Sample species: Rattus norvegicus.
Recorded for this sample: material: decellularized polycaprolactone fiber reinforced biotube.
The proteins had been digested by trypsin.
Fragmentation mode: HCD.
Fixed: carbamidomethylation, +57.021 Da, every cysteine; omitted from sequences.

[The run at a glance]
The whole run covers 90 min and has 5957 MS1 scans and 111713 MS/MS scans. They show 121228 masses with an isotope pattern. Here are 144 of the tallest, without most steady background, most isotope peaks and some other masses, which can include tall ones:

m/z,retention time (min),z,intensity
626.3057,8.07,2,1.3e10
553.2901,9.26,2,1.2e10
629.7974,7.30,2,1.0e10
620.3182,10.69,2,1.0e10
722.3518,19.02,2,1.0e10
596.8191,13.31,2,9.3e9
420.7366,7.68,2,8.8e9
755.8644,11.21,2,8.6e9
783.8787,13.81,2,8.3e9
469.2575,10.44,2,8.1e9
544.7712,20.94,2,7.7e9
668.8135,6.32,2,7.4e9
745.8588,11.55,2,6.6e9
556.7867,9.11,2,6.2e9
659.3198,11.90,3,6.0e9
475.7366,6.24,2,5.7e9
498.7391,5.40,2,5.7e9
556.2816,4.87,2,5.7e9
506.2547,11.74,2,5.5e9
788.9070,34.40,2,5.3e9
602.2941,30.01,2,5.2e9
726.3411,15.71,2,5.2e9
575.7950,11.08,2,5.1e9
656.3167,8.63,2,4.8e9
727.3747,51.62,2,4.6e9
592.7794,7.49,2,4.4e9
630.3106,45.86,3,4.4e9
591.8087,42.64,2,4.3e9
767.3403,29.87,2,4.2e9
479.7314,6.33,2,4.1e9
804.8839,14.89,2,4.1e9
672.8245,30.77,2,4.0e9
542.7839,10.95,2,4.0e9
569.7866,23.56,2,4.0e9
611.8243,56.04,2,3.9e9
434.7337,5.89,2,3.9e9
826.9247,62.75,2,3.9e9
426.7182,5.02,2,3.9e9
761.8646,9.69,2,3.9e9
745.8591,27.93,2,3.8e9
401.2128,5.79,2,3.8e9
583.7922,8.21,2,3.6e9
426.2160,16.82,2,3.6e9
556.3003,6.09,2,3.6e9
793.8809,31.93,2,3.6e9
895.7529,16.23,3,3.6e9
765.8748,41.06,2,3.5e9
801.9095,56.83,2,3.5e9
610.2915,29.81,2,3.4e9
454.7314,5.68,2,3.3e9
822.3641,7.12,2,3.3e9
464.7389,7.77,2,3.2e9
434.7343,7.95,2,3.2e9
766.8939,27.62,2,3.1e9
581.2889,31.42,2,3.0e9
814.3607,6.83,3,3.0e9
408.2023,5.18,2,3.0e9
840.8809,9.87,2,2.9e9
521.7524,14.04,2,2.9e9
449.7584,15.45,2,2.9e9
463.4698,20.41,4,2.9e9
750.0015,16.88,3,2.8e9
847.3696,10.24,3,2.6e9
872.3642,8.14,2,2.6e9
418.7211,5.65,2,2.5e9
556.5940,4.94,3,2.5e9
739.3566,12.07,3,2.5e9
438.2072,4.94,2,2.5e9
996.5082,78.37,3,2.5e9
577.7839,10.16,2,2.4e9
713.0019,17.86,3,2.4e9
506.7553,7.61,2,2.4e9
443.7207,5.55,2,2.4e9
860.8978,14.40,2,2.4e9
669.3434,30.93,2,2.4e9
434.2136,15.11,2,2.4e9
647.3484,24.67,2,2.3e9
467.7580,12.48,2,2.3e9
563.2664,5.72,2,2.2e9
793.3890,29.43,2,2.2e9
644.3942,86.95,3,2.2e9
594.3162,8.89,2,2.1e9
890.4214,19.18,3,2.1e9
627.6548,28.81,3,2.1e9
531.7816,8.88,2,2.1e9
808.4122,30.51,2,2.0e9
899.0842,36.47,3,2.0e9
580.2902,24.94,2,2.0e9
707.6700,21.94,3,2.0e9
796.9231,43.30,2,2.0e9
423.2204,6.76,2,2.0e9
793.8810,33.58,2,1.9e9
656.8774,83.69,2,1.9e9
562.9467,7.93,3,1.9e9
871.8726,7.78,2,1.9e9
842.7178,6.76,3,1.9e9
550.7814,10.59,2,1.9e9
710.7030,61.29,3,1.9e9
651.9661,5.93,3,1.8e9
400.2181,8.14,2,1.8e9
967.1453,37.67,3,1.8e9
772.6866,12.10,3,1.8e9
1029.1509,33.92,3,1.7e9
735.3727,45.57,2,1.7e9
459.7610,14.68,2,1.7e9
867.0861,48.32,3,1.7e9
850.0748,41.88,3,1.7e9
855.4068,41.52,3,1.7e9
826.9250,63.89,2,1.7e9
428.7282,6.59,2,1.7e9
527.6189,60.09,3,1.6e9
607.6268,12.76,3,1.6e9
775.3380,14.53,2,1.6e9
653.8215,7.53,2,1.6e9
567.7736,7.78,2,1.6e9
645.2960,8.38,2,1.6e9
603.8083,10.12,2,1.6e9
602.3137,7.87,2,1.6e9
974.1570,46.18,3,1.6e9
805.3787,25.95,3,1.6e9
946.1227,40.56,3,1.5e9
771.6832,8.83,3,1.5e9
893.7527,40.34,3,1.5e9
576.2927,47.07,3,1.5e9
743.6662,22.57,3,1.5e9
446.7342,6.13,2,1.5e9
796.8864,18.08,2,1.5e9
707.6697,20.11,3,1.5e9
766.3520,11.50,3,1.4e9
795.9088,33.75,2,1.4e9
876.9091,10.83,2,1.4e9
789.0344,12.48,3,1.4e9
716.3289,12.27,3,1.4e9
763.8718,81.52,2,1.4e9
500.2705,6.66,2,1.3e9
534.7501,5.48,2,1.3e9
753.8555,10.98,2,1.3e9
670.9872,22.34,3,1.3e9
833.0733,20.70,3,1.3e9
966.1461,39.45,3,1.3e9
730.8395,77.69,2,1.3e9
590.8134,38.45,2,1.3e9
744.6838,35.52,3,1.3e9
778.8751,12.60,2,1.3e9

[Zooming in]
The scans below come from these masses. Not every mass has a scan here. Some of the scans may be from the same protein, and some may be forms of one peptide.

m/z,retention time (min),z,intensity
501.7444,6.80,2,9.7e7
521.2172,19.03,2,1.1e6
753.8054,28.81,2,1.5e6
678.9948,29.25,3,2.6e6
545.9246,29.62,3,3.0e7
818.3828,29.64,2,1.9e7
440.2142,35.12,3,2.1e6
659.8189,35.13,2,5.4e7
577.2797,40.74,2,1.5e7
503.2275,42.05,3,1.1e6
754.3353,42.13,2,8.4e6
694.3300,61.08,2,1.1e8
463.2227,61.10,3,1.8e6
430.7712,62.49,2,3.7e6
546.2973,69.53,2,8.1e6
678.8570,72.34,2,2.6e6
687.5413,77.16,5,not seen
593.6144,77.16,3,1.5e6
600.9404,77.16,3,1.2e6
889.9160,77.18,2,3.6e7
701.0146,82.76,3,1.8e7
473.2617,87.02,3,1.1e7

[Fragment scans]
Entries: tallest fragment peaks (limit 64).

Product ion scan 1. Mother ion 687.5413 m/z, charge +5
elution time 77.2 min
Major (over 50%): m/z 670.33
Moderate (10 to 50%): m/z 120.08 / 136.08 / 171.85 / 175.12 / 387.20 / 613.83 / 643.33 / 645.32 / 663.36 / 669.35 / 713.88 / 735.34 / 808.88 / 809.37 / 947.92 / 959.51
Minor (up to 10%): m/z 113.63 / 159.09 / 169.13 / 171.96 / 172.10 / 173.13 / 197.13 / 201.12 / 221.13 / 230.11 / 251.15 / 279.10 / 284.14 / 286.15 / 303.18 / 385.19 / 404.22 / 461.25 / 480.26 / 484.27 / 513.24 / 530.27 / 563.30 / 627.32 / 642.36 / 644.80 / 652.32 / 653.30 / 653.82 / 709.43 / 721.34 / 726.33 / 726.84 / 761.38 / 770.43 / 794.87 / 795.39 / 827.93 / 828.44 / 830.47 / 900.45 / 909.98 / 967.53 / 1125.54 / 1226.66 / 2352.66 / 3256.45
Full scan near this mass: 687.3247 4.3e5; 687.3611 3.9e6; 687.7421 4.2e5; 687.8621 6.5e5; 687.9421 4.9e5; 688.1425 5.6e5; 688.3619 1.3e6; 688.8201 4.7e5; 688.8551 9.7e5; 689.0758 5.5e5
Peptide call: LHWERPEPSSSYFYDLTVTSAHDQSLVLR
Probability: 90%
From: Collagen alpha-3(VI) chain (Col6a3, A0A8I6AHL9)
Fragment annotation: 120.08 [imm F], 136.08 [imm Y], 159.09 [imm W], 173.13 [int TV-CO], 175.12 [y1], 201.12 [int TV], 251.15 [b2], 279.10 [int YD], 286.15 [int ER], 484.27 [y8++], 563.30 [y10++], 613.83 [y11++], 644.80 [b11-H2O++], 653.82 [b11++], 663.36 [y12++], 713.88 [y13++], 726.33 [b12-H2O++], 726.84 [b12-NH3++], 735.34 [b12++], 770.43 [y14++], 808.88 [b13++], 827.93 [y15++], 830.47 [y7], 900.45 [y16-H2O++], 947.92 [b15++], 967.53 [y8], 1226.66 [y11]

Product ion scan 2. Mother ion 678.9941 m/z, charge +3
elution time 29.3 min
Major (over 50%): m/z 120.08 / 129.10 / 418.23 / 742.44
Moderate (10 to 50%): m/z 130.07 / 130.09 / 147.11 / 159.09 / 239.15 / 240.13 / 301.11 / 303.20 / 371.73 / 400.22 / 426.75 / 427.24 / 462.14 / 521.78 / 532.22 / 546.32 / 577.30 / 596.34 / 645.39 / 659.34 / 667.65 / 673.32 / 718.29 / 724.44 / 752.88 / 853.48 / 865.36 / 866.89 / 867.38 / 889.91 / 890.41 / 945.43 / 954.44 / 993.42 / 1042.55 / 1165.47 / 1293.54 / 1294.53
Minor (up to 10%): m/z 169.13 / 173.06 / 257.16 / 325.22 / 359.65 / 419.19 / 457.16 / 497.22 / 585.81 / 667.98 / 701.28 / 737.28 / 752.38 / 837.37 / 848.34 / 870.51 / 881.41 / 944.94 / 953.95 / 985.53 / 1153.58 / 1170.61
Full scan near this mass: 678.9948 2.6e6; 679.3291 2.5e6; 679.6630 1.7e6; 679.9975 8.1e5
Peptide call: KQCDWFQGDQPVKN(deam)GVK
Probability: 99%
From: Collagen alpha-3(VI) chain (Col6a3, A0A8I6AHL9)
Fragment annotation: 120.08 [b2-H2O++], 129.10 [y1-H2O], 130.09 [y1-NH3], 147.11 [y1], 159.09 [imm W], 173.06 [int GD], 239.15 [b2-H2O], 240.13 [b2-NH3], 257.16 [b2], 301.11 [int QGD], 303.20 [y3], 325.22 [int PVK], 359.65 [b5++], 371.73 [y7++], 400.22 [y4-H2O], 418.23 [y4], 427.24 [y8-NH3++], 462.14 [int CDW], 497.22 [b7++], 521.78 [y10++], 532.22 [b4], 546.32 [y5], 577.30 [y11-NH3++], 585.81 [y11++], 596.34 [int PVKN(deam)GV], 645.39 [y6], 659.34 [y12++], 673.32 [prec-NH3+++], 701.28 [b5-NH3], 718.29 [b5], 742.44 [y7], 752.38 [y13++], 752.88 [y13++ 13C], 837.37 [a6], 848.34 [b6-NH3], 853.48 [y8-NH3], 865.36 [b6], 866.89 [b14++], 870.51 [y8], 881.41 [y15-NH3++], 889.91 [y15++], 890.41 [y15++ 13C], 944.94 [b16++], 945.43 [y16-NH3++], 953.95 [y16++], 954.44 [y16++ 13C], 985.53 [y9], 993.42 [b7], 1042.55 [y10], 1153.58 [y11-NH3], 1165.47 [b9], 1170.61 [y11], 1293.54 [b10]

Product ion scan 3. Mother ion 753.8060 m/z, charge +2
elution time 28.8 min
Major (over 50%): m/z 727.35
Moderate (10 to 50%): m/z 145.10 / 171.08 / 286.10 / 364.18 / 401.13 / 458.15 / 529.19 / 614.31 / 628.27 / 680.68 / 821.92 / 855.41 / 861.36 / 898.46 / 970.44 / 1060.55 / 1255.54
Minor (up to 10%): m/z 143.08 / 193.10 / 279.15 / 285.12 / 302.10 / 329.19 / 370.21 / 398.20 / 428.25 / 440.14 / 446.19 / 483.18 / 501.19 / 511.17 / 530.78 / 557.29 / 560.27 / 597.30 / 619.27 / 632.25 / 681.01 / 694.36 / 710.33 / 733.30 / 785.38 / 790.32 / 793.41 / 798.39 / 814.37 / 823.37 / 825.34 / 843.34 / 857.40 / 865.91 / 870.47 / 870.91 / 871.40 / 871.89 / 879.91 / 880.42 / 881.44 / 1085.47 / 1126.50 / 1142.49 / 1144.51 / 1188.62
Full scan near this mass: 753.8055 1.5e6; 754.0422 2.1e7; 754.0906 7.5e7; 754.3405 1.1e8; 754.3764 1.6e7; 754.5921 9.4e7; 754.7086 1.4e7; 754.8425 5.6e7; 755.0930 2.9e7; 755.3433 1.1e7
Peptide call: no confident match

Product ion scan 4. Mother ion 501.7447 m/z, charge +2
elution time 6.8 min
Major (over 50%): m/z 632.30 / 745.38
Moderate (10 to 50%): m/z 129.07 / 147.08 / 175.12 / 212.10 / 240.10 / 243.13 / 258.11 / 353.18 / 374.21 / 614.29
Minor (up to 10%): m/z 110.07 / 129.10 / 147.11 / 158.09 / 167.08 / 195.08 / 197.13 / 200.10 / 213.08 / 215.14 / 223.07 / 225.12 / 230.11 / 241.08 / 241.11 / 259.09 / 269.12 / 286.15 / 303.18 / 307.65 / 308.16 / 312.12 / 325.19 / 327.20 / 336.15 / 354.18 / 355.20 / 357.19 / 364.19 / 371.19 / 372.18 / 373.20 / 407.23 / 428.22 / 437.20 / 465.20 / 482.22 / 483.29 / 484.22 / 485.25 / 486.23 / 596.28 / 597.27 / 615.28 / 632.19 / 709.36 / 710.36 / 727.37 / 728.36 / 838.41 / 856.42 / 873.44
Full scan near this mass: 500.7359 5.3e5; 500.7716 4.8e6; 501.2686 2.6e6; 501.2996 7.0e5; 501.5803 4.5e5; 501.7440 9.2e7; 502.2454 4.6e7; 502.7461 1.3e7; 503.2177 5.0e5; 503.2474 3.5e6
Peptide call: EQLEEAQR
Probability: 99%
From: Collagen alpha-3(VI) chain (Col6a3, A0A8I6AHL9)
Fragment annotation: 158.09 [y1-NH3], 175.12 [y1], 200.10 [int AQ], 215.14 [int LE-CO], 225.12 [int LE-H2O], 230.11 [a2], 240.10 [b2-H2O], 243.13 [int LE], 258.11 [b2], 286.15 [y2-NH3], 303.18 [y2], 307.65 [y5-H2O++], 353.18 [b3-H2O], 357.19 [y3-NH3], 364.19 [y6-H2O++], 371.19 [b3], 372.18 [int LEE], 373.20 [y6++], 374.21 [y3], 428.22 [y7-H2O++], 482.22 [b4-H2O], 485.25 [y4-H2O], 486.23 [y4-NH3], 614.29 [y5-H2O], 632.30 [y5], 727.37 [y6-H2O], 728.36 [y6-NH3], 745.38 [y6], 856.42 [y7-NH3], 873.44 [y7]

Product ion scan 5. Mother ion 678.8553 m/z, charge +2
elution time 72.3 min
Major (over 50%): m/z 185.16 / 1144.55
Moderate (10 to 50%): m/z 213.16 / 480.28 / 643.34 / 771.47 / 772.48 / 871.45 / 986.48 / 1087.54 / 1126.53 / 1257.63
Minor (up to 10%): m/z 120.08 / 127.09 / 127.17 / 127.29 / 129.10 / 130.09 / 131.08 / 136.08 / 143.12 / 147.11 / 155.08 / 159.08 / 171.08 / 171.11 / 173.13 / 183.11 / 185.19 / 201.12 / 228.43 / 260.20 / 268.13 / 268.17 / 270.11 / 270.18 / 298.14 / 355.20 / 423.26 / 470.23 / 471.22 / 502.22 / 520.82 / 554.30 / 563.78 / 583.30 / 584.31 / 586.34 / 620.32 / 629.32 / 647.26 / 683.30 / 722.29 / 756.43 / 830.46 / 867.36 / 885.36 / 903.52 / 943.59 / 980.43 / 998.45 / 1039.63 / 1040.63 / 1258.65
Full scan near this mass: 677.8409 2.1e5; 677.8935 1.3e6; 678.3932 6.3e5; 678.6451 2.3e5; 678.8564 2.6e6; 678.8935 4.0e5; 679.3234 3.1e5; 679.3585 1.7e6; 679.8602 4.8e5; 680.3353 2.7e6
Peptide call: VLGTDDLYGYLK
Probability: 99%
From: Casein kinase II subunit alpha (Csnk2a2, A6JY05)
Fragment annotation: 129.10 [y1-H2O], 130.09 [y1-NH3], 131.08 [int GT-CO], 136.08 [imm Y], 143.12 [int LG-CO], 147.11 [y1], 159.08 [int GT], 171.11 [int LG], 185.16 [a2], 213.16 [b2], 260.20 [y2], 270.18 [b3], 423.26 [y3], 480.28 [y4], 563.78 [y10-H2O++], 620.32 [y11-H2O++], 629.32 [y11++], 643.34 [y5], 756.43 [y6], 871.45 [y7], 986.48 [y8], 1087.54 [y9], 1126.53 [y10-H2O], 1144.55 [y10], 1257.63 [y11]

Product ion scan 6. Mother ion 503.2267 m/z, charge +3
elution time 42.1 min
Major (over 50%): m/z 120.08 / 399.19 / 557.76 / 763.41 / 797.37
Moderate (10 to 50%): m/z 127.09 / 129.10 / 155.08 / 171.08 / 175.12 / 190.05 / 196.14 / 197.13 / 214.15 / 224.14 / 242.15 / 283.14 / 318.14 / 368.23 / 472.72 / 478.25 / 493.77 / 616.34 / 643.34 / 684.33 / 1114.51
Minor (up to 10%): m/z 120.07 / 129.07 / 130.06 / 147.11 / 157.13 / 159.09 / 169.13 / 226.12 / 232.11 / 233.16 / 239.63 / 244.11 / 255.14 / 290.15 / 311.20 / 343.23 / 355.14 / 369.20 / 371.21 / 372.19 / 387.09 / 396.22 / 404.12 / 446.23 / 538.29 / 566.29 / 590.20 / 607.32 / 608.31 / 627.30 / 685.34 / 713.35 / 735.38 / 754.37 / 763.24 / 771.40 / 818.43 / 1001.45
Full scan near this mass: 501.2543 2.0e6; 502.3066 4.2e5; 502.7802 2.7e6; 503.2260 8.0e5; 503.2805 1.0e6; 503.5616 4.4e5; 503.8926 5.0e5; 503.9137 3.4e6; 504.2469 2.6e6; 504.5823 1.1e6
Peptide call: QCDWFQGDQPVK
Probability: 98%
From: Collagen alpha-3(VI) chain (Col6a3, A0A8I6AHL9)
Fragment annotation: 120.08 [imm F], 129.10 [y1-H2O], 147.11 [y1], 159.09 [imm W], 343.23 [y3], 387.09 [b3-NH3], 404.12 [b3], 590.20 [b4], 643.34 [y6], 754.37 [y7-NH3], 771.40 [y7]

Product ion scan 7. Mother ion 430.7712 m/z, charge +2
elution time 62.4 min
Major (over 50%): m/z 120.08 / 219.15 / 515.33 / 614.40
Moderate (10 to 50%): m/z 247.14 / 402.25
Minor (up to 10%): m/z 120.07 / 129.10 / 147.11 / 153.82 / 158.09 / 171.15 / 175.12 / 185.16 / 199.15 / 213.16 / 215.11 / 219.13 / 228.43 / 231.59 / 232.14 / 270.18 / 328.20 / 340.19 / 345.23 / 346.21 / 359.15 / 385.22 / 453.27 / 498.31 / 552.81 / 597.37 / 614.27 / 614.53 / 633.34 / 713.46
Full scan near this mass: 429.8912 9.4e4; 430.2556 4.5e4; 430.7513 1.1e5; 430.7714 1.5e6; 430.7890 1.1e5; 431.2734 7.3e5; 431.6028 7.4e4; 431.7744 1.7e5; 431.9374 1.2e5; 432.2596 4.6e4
Peptide call: FVVLGIGR
Probability: 99%
From: Collagen alpha-3(VI) chain (Col6a3, A0A8I6AHL9)
Fragment annotation: 120.08 [imm F], 158.09 [y1-NH3], 171.15 [int VV-CO], 175.12 [y1], 185.16 [int VL-CO], 199.15 [int VV], 213.16 [int VL], 215.11 [y2-NH3], 219.15 [a2], 232.14 [y2], 247.14 [b2], 270.18 [int VLG], 345.23 [y3], 346.21 [b3], 385.22 [y4-NH3], 402.25 [y4], 498.31 [b5-H2O], 515.33 [y5], 597.37 [y6-NH3], 614.40 [y6], 713.46 [y7]

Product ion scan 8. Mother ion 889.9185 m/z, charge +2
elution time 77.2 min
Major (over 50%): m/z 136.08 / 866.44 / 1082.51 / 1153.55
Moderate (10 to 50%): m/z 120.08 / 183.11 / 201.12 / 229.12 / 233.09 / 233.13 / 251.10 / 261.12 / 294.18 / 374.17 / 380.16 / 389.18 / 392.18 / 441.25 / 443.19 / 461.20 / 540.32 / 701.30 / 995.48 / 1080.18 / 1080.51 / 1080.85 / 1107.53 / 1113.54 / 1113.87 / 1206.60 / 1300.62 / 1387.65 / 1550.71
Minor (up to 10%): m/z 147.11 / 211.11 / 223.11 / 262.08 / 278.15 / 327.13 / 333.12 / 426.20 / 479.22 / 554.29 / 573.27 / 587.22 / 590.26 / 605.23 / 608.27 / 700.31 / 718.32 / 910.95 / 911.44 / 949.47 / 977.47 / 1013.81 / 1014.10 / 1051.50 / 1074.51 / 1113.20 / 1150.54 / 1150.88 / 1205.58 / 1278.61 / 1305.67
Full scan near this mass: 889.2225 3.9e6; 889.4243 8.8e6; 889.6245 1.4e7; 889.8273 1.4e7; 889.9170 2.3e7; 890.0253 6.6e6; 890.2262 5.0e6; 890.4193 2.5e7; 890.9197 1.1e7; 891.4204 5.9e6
Peptide call: EVYSFASEPNDVFFK
Probability: 99%
From: Collagen alpha-3(VI) chain (Col6a3, A0A8I6AHL9)
Fragment annotation: 120.08 [imm F], 136.08 [imm Y], 147.11 [y1], 201.12 [a2], 211.11 [b2-H2O], 223.11 [int YS-CO], 229.12 [b2], 233.09 [int YS-H2O], 251.10 [int YS], 294.18 [y2], 327.13 [int PND], 374.17 [b3-H2O], 392.18 [b3], 426.20 [int PNDV], 441.25 [y3], 461.20 [b4-H2O], 479.22 [b4], 540.32 [y4], 573.27 [int PNDVF], 608.27 [b5-H2O], 866.44 [y7], 977.47 [y8-H2O], 995.48 [y8], 1082.51 [y9], 1153.55 [y10], 1300.62 [y11], 1387.65 [y12], 1550.71 [y13]

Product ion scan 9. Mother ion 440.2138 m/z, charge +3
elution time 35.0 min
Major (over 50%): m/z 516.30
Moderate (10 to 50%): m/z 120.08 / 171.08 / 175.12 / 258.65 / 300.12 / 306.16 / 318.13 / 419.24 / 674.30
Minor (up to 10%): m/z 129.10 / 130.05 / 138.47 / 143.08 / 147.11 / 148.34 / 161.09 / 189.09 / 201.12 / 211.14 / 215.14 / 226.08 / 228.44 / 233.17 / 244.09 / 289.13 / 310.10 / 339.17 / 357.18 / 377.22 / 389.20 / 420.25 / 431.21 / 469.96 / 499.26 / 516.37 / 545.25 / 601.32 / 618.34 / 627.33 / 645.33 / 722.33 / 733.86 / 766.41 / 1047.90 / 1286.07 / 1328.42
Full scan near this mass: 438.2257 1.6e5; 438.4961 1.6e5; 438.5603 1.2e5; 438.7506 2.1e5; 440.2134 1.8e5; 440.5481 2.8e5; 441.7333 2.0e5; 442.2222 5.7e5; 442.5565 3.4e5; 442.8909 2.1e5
Peptide call: STELNEEPLMR
Probability: 99%
From: Collagen alpha-3(VI) chain (Col6a3, A0A8I6AHL9)
Fragment annotation: 161.09 [a2], 171.08 [b2-H2O], 175.12 [y1], 189.09 [b2], 211.14 [int PL], 226.08 [int NE-H2O], 244.09 [int NE], 258.65 [y4++], 289.13 [y2-NH3], 300.12 [b3-H2O], 306.16 [y2], 318.13 [b3], 339.17 [int ELN-H2O], 357.18 [int ELN], 419.24 [y3], 431.21 [b4], 499.26 [y4-NH3], 516.30 [y4], 627.33 [y5-H2O], 645.33 [y5], 674.30 [b6]

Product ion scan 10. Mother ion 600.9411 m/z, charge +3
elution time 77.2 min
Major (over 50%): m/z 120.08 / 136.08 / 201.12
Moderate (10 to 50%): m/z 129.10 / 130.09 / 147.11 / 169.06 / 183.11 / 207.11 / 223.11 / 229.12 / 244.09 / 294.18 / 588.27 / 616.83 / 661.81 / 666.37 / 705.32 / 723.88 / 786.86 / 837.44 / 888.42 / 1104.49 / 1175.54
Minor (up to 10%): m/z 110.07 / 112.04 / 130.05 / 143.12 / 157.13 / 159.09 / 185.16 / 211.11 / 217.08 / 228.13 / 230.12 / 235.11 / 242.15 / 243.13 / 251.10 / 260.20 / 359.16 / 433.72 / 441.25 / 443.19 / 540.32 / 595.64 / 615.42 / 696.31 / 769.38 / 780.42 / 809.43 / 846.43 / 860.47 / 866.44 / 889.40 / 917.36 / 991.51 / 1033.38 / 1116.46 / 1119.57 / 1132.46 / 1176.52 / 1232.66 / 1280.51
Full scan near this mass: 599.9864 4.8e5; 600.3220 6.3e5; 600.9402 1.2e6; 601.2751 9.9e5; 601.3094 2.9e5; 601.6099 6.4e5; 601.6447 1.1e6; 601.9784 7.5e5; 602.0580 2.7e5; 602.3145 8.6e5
Against scan 8, the neutral mass is about 21.98 Da heavier. Recurring here: that scan's b2, y1, y2, y3, y4 and y7. Shifted by that mass: scan 8's y9 to 1104.49, y10 to 1175.54.
Peptide call: EVYSFASEPNDVFFK plus a sodium ion in place of a proton (+21.982 Da), site not determined
Probability: 90%
From: Collagen alpha-3(VI) chain (Col6a3, A0A8I6AHL9)
Fragment annotation: 120.08 [imm F], 129.10 [y1-H2O], 130.09 [y1-NH3], 136.08 [imm Y], 147.11 [y1], 201.12 [a2], 207.11 [int SF-CO], 211.11 [b2-H2O], 223.11 [int YS-CO], 229.12 [b2], 235.11 [int SF], 251.10 [int YS], 294.18 [y2], 433.72 [y7++], 441.25 [y3], 540.32 [y4], 588.27 [y10++], 661.81 [y11++], 696.31 [y12-H2O++], 705.32 [y12++], 769.38 [y6], 786.86 [y13++], 866.44 [y7], 917.36 [b8-H2O], 1104.49 [y9], 1175.54 [y10]

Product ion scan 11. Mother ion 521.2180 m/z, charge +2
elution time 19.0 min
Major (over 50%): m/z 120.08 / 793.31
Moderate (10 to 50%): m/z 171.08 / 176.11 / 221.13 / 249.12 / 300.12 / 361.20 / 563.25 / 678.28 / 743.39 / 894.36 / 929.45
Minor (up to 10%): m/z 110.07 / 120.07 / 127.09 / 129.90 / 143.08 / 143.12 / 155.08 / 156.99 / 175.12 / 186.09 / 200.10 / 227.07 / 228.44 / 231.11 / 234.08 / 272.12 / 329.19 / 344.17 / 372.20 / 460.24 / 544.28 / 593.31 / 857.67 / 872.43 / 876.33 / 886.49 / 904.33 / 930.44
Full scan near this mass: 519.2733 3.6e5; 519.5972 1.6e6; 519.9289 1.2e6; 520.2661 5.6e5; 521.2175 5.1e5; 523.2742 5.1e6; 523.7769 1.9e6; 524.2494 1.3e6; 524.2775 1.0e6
Peptide call: FTDDSDWR
Probability: 99%
From: Transmembrane protein 176B (Tmem176b, Q925D4)
Fragment annotation: 120.08 [imm F], 175.12 [y1], 221.13 [a2], 231.11 [b2-H2O], 249.12 [b2], 361.20 [y2], 563.25 [y4], 678.28 [y5], 793.31 [y6], 894.36 [y7]

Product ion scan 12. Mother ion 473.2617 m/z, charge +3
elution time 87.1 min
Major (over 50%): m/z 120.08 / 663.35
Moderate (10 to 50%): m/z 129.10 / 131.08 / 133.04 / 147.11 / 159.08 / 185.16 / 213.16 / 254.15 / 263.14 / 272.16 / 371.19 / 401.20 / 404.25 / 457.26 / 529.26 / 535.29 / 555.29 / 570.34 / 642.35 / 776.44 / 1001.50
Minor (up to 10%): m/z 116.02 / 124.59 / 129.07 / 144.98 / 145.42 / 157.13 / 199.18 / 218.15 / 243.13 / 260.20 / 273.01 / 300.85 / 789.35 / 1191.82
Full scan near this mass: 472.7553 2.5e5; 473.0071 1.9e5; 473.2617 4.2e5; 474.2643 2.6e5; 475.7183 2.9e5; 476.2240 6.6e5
Peptide call: SALEQLLGAMGSLK
Probability: 99%
From: Transmembrane protein 176B (Tmem176b, Q925D4)
Fragment annotation: 129.07 [int GA], 129.10 [y1-H2O], 131.08 [a2], 147.11 [y1], 159.08 [b2], 243.13 [int LE], 254.15 [b3-H2O], 260.20 [y2], 272.16 [b3], 371.19 [int LEQ], 401.20 [b4], 404.25 [y4], 529.26 [b5], 535.29 [y5], 642.35 [b6], 663.35 [y7], 776.44 [y8]

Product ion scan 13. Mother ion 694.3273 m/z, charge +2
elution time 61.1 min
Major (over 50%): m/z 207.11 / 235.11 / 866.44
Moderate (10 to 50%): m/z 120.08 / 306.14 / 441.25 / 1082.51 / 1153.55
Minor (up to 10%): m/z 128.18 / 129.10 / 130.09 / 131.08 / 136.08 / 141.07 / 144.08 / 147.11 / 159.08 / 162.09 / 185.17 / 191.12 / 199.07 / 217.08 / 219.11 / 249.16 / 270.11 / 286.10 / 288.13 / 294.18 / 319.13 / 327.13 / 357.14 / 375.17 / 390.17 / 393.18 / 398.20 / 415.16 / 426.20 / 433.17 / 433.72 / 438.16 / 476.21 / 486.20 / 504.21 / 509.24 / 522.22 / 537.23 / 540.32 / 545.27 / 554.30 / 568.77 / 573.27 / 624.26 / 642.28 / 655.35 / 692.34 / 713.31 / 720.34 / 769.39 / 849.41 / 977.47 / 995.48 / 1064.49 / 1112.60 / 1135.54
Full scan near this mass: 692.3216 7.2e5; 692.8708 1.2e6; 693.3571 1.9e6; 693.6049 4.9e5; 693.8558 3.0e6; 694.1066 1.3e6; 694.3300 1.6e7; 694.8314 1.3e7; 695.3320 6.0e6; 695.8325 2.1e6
Compared with scan 8, the neutral mass is about 391.18 Da lighter. Shared peaks include that scan's y1, y2, y3, y4, y7, y8, y9 and y10.
Peptide call: SFASEPNDVFFK
Probability: 99%
From: Collagen alpha-3(VI) chain (Col6a3, A0A8I6AHL9)
Fragment annotation: 120.08 [imm F], 129.10 [y1-H2O], 130.09 [y1-NH3], 131.08 [int AS-CO], 141.07 [int AS-H2O], 147.11 [y1], 159.08 [int AS], 191.12 [int FA-CO], 199.07 [int SE-H2O], 207.11 [a2], 217.08 [int SE], 219.11 [int FA], 235.11 [b2], 294.18 [y2], 306.14 [b3], 327.13 [int PND], 375.17 [b4-H2O], 393.18 [b4], 426.20 [int PNDV], 433.72 [y7++], 441.25 [y3], 476.21 [int NDVF], 504.21 [b5-H2O], 509.24 [int DVFF], 522.22 [b5], 540.32 [y4], 573.27 [int PNDVF], 655.35 [y5], 720.34 [int PNDVFF], 769.39 [y6], 849.41 [y7-NH3], 866.44 [y7], 977.47 [y8-H2O], 995.48 [y8], 1082.51 [y9], 1135.54 [y10-H2O], 1153.55 [y10]

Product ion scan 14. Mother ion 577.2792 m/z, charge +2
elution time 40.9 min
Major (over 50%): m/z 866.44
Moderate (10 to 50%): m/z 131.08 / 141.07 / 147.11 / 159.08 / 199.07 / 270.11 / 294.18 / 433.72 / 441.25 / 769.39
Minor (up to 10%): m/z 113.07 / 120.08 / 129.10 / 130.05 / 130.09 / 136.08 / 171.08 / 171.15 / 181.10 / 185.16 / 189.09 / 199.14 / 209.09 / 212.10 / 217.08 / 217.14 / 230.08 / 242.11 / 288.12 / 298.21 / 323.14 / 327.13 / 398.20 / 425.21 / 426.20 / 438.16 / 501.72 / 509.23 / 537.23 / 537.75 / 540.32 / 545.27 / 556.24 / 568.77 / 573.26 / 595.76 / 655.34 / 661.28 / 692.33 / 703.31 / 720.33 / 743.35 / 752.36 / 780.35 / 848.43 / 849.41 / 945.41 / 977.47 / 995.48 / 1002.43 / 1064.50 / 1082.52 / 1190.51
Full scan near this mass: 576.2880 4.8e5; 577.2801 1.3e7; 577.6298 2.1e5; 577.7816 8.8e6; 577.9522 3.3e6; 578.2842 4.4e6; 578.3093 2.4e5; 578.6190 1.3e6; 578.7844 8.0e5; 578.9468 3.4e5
Compared with scan 13, the neutral mass is about 234.10 Da lighter. The peaks in common include scan 13's y3, y4, y5, y6, y7, y7++, y8 and y9. Shifted by that mass: that scan's b4 to 159.08 (b2 here), b5 to 288.12 (b3 here).
Peptide call: ASEPNDVFFK
Probability: 99%
From: Collagen alpha-3(VI) chain (Col6a3, A0A8I6AHL9)
Fragment annotation: 120.08 [imm F], 129.10 [y1-H2O], 130.09 [y1-NH3], 131.08 [a2], 141.07 [b2-H2O], 147.11 [y1], 159.08 [b2], 189.09 [int SE-CO], 199.07 [int SE-H2O], 212.10 [int PN], 217.08 [int SE], 230.08 [int ND], 270.11 [b3-H2O], 288.12 [b3], 294.18 [y2], 327.13 [int PND], 425.21 [y7-NH3++], 426.20 [int PNDV], 433.72 [y7++], 441.25 [y3], 540.32 [y4], 568.77 [prec-NH3++], 573.26 [int PNDVF], 655.34 [y5], 720.33 [int PNDVFF], 752.36 [y6-NH3], 769.39 [y6], 848.43 [y7-H2O], 849.41 [y7-NH3], 866.44 [y7], 977.47 [y8-H2O], 995.48 [y8], 1064.50 [y9-H2O], 1082.52 [y9]

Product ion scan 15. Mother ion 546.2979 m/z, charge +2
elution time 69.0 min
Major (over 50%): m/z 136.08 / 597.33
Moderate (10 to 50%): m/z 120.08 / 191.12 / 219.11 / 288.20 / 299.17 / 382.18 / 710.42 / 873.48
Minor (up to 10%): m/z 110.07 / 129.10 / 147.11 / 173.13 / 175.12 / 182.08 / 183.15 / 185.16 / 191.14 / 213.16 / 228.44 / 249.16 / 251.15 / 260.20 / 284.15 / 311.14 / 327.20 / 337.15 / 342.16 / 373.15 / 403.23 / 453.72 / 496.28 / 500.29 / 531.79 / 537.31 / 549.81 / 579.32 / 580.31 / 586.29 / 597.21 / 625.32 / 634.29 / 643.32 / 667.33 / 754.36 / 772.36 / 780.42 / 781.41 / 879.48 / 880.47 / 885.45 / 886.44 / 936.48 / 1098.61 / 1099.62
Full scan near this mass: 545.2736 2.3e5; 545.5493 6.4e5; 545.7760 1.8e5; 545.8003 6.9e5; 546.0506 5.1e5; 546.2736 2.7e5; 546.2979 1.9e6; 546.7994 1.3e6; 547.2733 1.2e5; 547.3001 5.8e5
Peptide call: AFYLPPDLR
Probability: 99%
From: Collagen alpha-3(VI) chain (Col6a3, A0A8I6AHL9)
Fragment annotation: 120.08 [imm F], 136.08 [imm Y], 175.12 [y1], 191.12 [a2], 219.11 [b2], 288.20 [y2], 299.17 [y5++], 311.14 [int FY], 382.18 [b3], 403.23 [y3], 500.29 [y4], 579.32 [y5-H2O], 580.31 [y5-NH3], 597.33 [y5], 710.42 [y6], 873.48 [y7]

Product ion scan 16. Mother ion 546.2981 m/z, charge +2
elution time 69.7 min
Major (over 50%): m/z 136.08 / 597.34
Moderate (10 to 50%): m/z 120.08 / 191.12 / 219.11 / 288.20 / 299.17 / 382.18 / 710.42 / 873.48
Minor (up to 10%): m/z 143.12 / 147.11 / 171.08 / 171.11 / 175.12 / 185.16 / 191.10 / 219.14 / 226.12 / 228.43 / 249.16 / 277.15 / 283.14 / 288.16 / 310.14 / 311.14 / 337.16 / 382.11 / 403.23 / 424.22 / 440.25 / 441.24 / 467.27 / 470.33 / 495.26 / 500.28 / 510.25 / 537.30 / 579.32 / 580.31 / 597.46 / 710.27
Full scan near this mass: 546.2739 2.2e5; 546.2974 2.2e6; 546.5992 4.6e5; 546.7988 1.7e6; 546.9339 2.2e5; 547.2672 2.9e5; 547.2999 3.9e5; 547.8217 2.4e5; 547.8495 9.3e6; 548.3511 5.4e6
The same precursor as scan 15. The peaks in common include that scan's y1, y2, y3, y4, y5, y5++, y6 and y7.
Peptide call: AFYLPPDLR
Probability: 99%
From: Collagen alpha-3(VI) chain (Col6a3, A0A8I6AHL9)
Fragment annotation: 120.08 [imm F], 136.08 [imm Y], 175.12 [y1], 191.12 [a2], 219.11 [b2], 249.16 [int YL-CO], 277.15 [int YL], 283.14 [int FY-CO], 288.20 [y2], 299.17 [y5++], 310.14 [int PPD], 311.14 [int FY], 382.18 [b3], 403.23 [y3], 424.22 [int FYL], 467.27 [a4], 495.26 [b4], 500.28 [y4], 579.32 [y5-H2O], 580.31 [y5-NH3], 597.34 [y5], 710.42 [y6], 873.48 [y7]

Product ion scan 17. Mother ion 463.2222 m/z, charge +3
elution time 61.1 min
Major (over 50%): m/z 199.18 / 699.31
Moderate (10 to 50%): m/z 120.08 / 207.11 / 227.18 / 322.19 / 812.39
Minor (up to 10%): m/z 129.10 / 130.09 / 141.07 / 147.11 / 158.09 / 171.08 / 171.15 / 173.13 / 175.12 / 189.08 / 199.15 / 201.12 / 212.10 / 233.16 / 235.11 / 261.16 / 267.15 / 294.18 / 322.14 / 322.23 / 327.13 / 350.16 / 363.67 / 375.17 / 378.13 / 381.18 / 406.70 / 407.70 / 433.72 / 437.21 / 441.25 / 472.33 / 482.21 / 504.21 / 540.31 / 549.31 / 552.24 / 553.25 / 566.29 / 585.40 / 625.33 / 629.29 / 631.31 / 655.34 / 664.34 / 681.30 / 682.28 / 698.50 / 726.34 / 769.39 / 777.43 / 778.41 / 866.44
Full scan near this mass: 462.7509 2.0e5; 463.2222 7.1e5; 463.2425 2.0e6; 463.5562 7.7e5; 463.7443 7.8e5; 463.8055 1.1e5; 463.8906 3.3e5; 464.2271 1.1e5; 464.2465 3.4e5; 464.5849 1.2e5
Same neutral mass as scan 13, in a different charge state and at about the same time. The peaks in common include that scan's y1, y2, y3, y4, y5, y6, y7 and y7++.
Peptide call: SFASEPNDVFFK
Probability: 99%
From: Collagen alpha-3(VI) chain (Col6a3, A0A8I6AHL9)
Fragment annotation: 120.08 [imm F], 129.10 [y1-H2O], 130.09 [y1-NH3], 147.11 [y1], 207.11 [a2], 235.11 [b2], 294.18 [y2], 375.17 [b4-H2O], 433.72 [y7++], 441.25 [y3], 504.21 [b5-H2O], 540.31 [y4], 655.34 [y5], 769.39 [y6], 866.44 [y7]

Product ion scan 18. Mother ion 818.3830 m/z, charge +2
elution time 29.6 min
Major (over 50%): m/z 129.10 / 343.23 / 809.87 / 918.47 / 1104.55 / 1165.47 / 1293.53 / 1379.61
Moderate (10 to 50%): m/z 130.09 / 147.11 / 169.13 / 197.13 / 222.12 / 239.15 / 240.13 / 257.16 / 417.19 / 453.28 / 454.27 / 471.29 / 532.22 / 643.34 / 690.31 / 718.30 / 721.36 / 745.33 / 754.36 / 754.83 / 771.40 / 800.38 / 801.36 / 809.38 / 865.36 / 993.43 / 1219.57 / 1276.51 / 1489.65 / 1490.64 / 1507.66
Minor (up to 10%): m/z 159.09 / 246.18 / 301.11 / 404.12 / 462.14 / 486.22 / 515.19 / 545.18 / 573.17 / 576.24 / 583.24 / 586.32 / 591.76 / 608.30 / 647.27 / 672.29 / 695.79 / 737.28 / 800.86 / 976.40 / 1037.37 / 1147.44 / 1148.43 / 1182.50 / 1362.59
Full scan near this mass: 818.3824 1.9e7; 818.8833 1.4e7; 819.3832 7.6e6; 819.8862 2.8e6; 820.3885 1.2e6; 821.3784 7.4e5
Against scan 6, this peptide measures about 128.09 Da heavier. Shared peaks include that scan's y1, y3, y6 and y7. Moved by the same mass: that scan's b3 to 532.22 (b4 here), b4 to 718.30 (b5 here).
Peptide call: KQCDWFQGDQPVK
Probability: 99%
From: Collagen alpha-3(VI) chain (Col6a3, A0A8I6AHL9)
Fragment annotation: 129.10 [y1-H2O], 130.09 [y1-NH3], 147.11 [y1], 159.09 [imm W], 169.13 [int PV-CO], 197.13 [int PV], 239.15 [b2-H2O], 240.13 [b2-NH3], 246.18 [y2], 257.16 [b2], 301.11 [int QGD], 343.23 [y3], 404.12 [int QCD], 417.19 [b3], 453.28 [y4-H2O], 454.27 [y4-NH3], 462.14 [int CDW], 471.29 [y4], 515.19 [b4-NH3], 532.22 [b4], 583.24 [b9++], 586.32 [y5], 643.34 [y6], 647.27 [b10++], 690.31 [y11++], 718.30 [b5], 745.33 [b12++], 771.40 [y7], 809.38 [prec-H2O++], 809.87 [prec-NH3++], 865.36 [b6], 918.47 [y8], 976.40 [b7-NH3], 993.43 [b7], 1104.55 [y9], 1165.47 [b9], 1219.57 [y10], 1276.51 [b10-NH3], 1293.53 [b10], 1379.61 [y11], 1489.65 [b12], 1490.64 [y12-NH3], 1507.66 [y12]

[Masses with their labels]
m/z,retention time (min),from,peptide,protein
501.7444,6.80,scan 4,EQLEEAQR,Col6a3
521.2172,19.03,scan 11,FTDDSDWR,Tmem176b
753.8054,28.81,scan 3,unknown,-
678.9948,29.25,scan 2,KQCDWFQGDQPVKN(deam)GVK,Col6a3
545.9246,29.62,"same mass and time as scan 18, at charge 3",KQCDWFQGDQPVK,Col6a3
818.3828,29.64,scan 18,KQCDWFQGDQPVK,Col6a3
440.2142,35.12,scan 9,STELNEEPLMR,Col6a3
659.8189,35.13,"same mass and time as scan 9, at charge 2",STELNEEPLMR,Col6a3
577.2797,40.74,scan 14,ASEPNDVFFK,Col6a3
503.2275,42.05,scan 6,QCDWFQGDQPVK,Col6a3
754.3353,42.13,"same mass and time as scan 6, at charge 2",QCDWFQGDQPVK,Col6a3
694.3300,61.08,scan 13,SFASEPNDVFFK,Col6a3
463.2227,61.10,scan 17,SFASEPNDVFFK,Col6a3
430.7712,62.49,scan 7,FVVLGIGR,Col6a3
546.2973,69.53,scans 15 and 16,AFYLPPDLR,Col6a3
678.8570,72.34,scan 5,VLGTDDLYGYLK,Csnk2a2
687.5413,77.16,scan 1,LHWERPEPSSSYFYDLTVTSAHDQSLVLR,Col6a3
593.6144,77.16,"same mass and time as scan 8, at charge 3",EVYSFASEPNDVFFK,Col6a3
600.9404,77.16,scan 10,EVYSFASEPNDVFFK with a sodium ion in place of a proton (+21.982 Da) (unlocalised),Col6a3
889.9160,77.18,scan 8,EVYSFASEPNDVFFK,Col6a3
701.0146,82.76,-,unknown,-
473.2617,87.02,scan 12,SALEQLLGAMGSLK,Tmem176b

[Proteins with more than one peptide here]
- Scans 1, 2, 4, 6, 7, 8, 9, 10, 13, 14, 15, 16, 17 and 18: 11 peptides of Collagen alpha-3(VI) chain (Col6a3, A0A8I6AHL9). These scans cover residues 2747-2754, 2766-2773, 2779-2793, 2798-2808, 2822-2847 and 3155-3183 of its 3316 residues.
- Scans 11 and 12: 2 peptides of Transmembrane protein 176B (Tmem176b, Q925D4). These scans cover residues 31-44 and 176-183 of its 263 residues.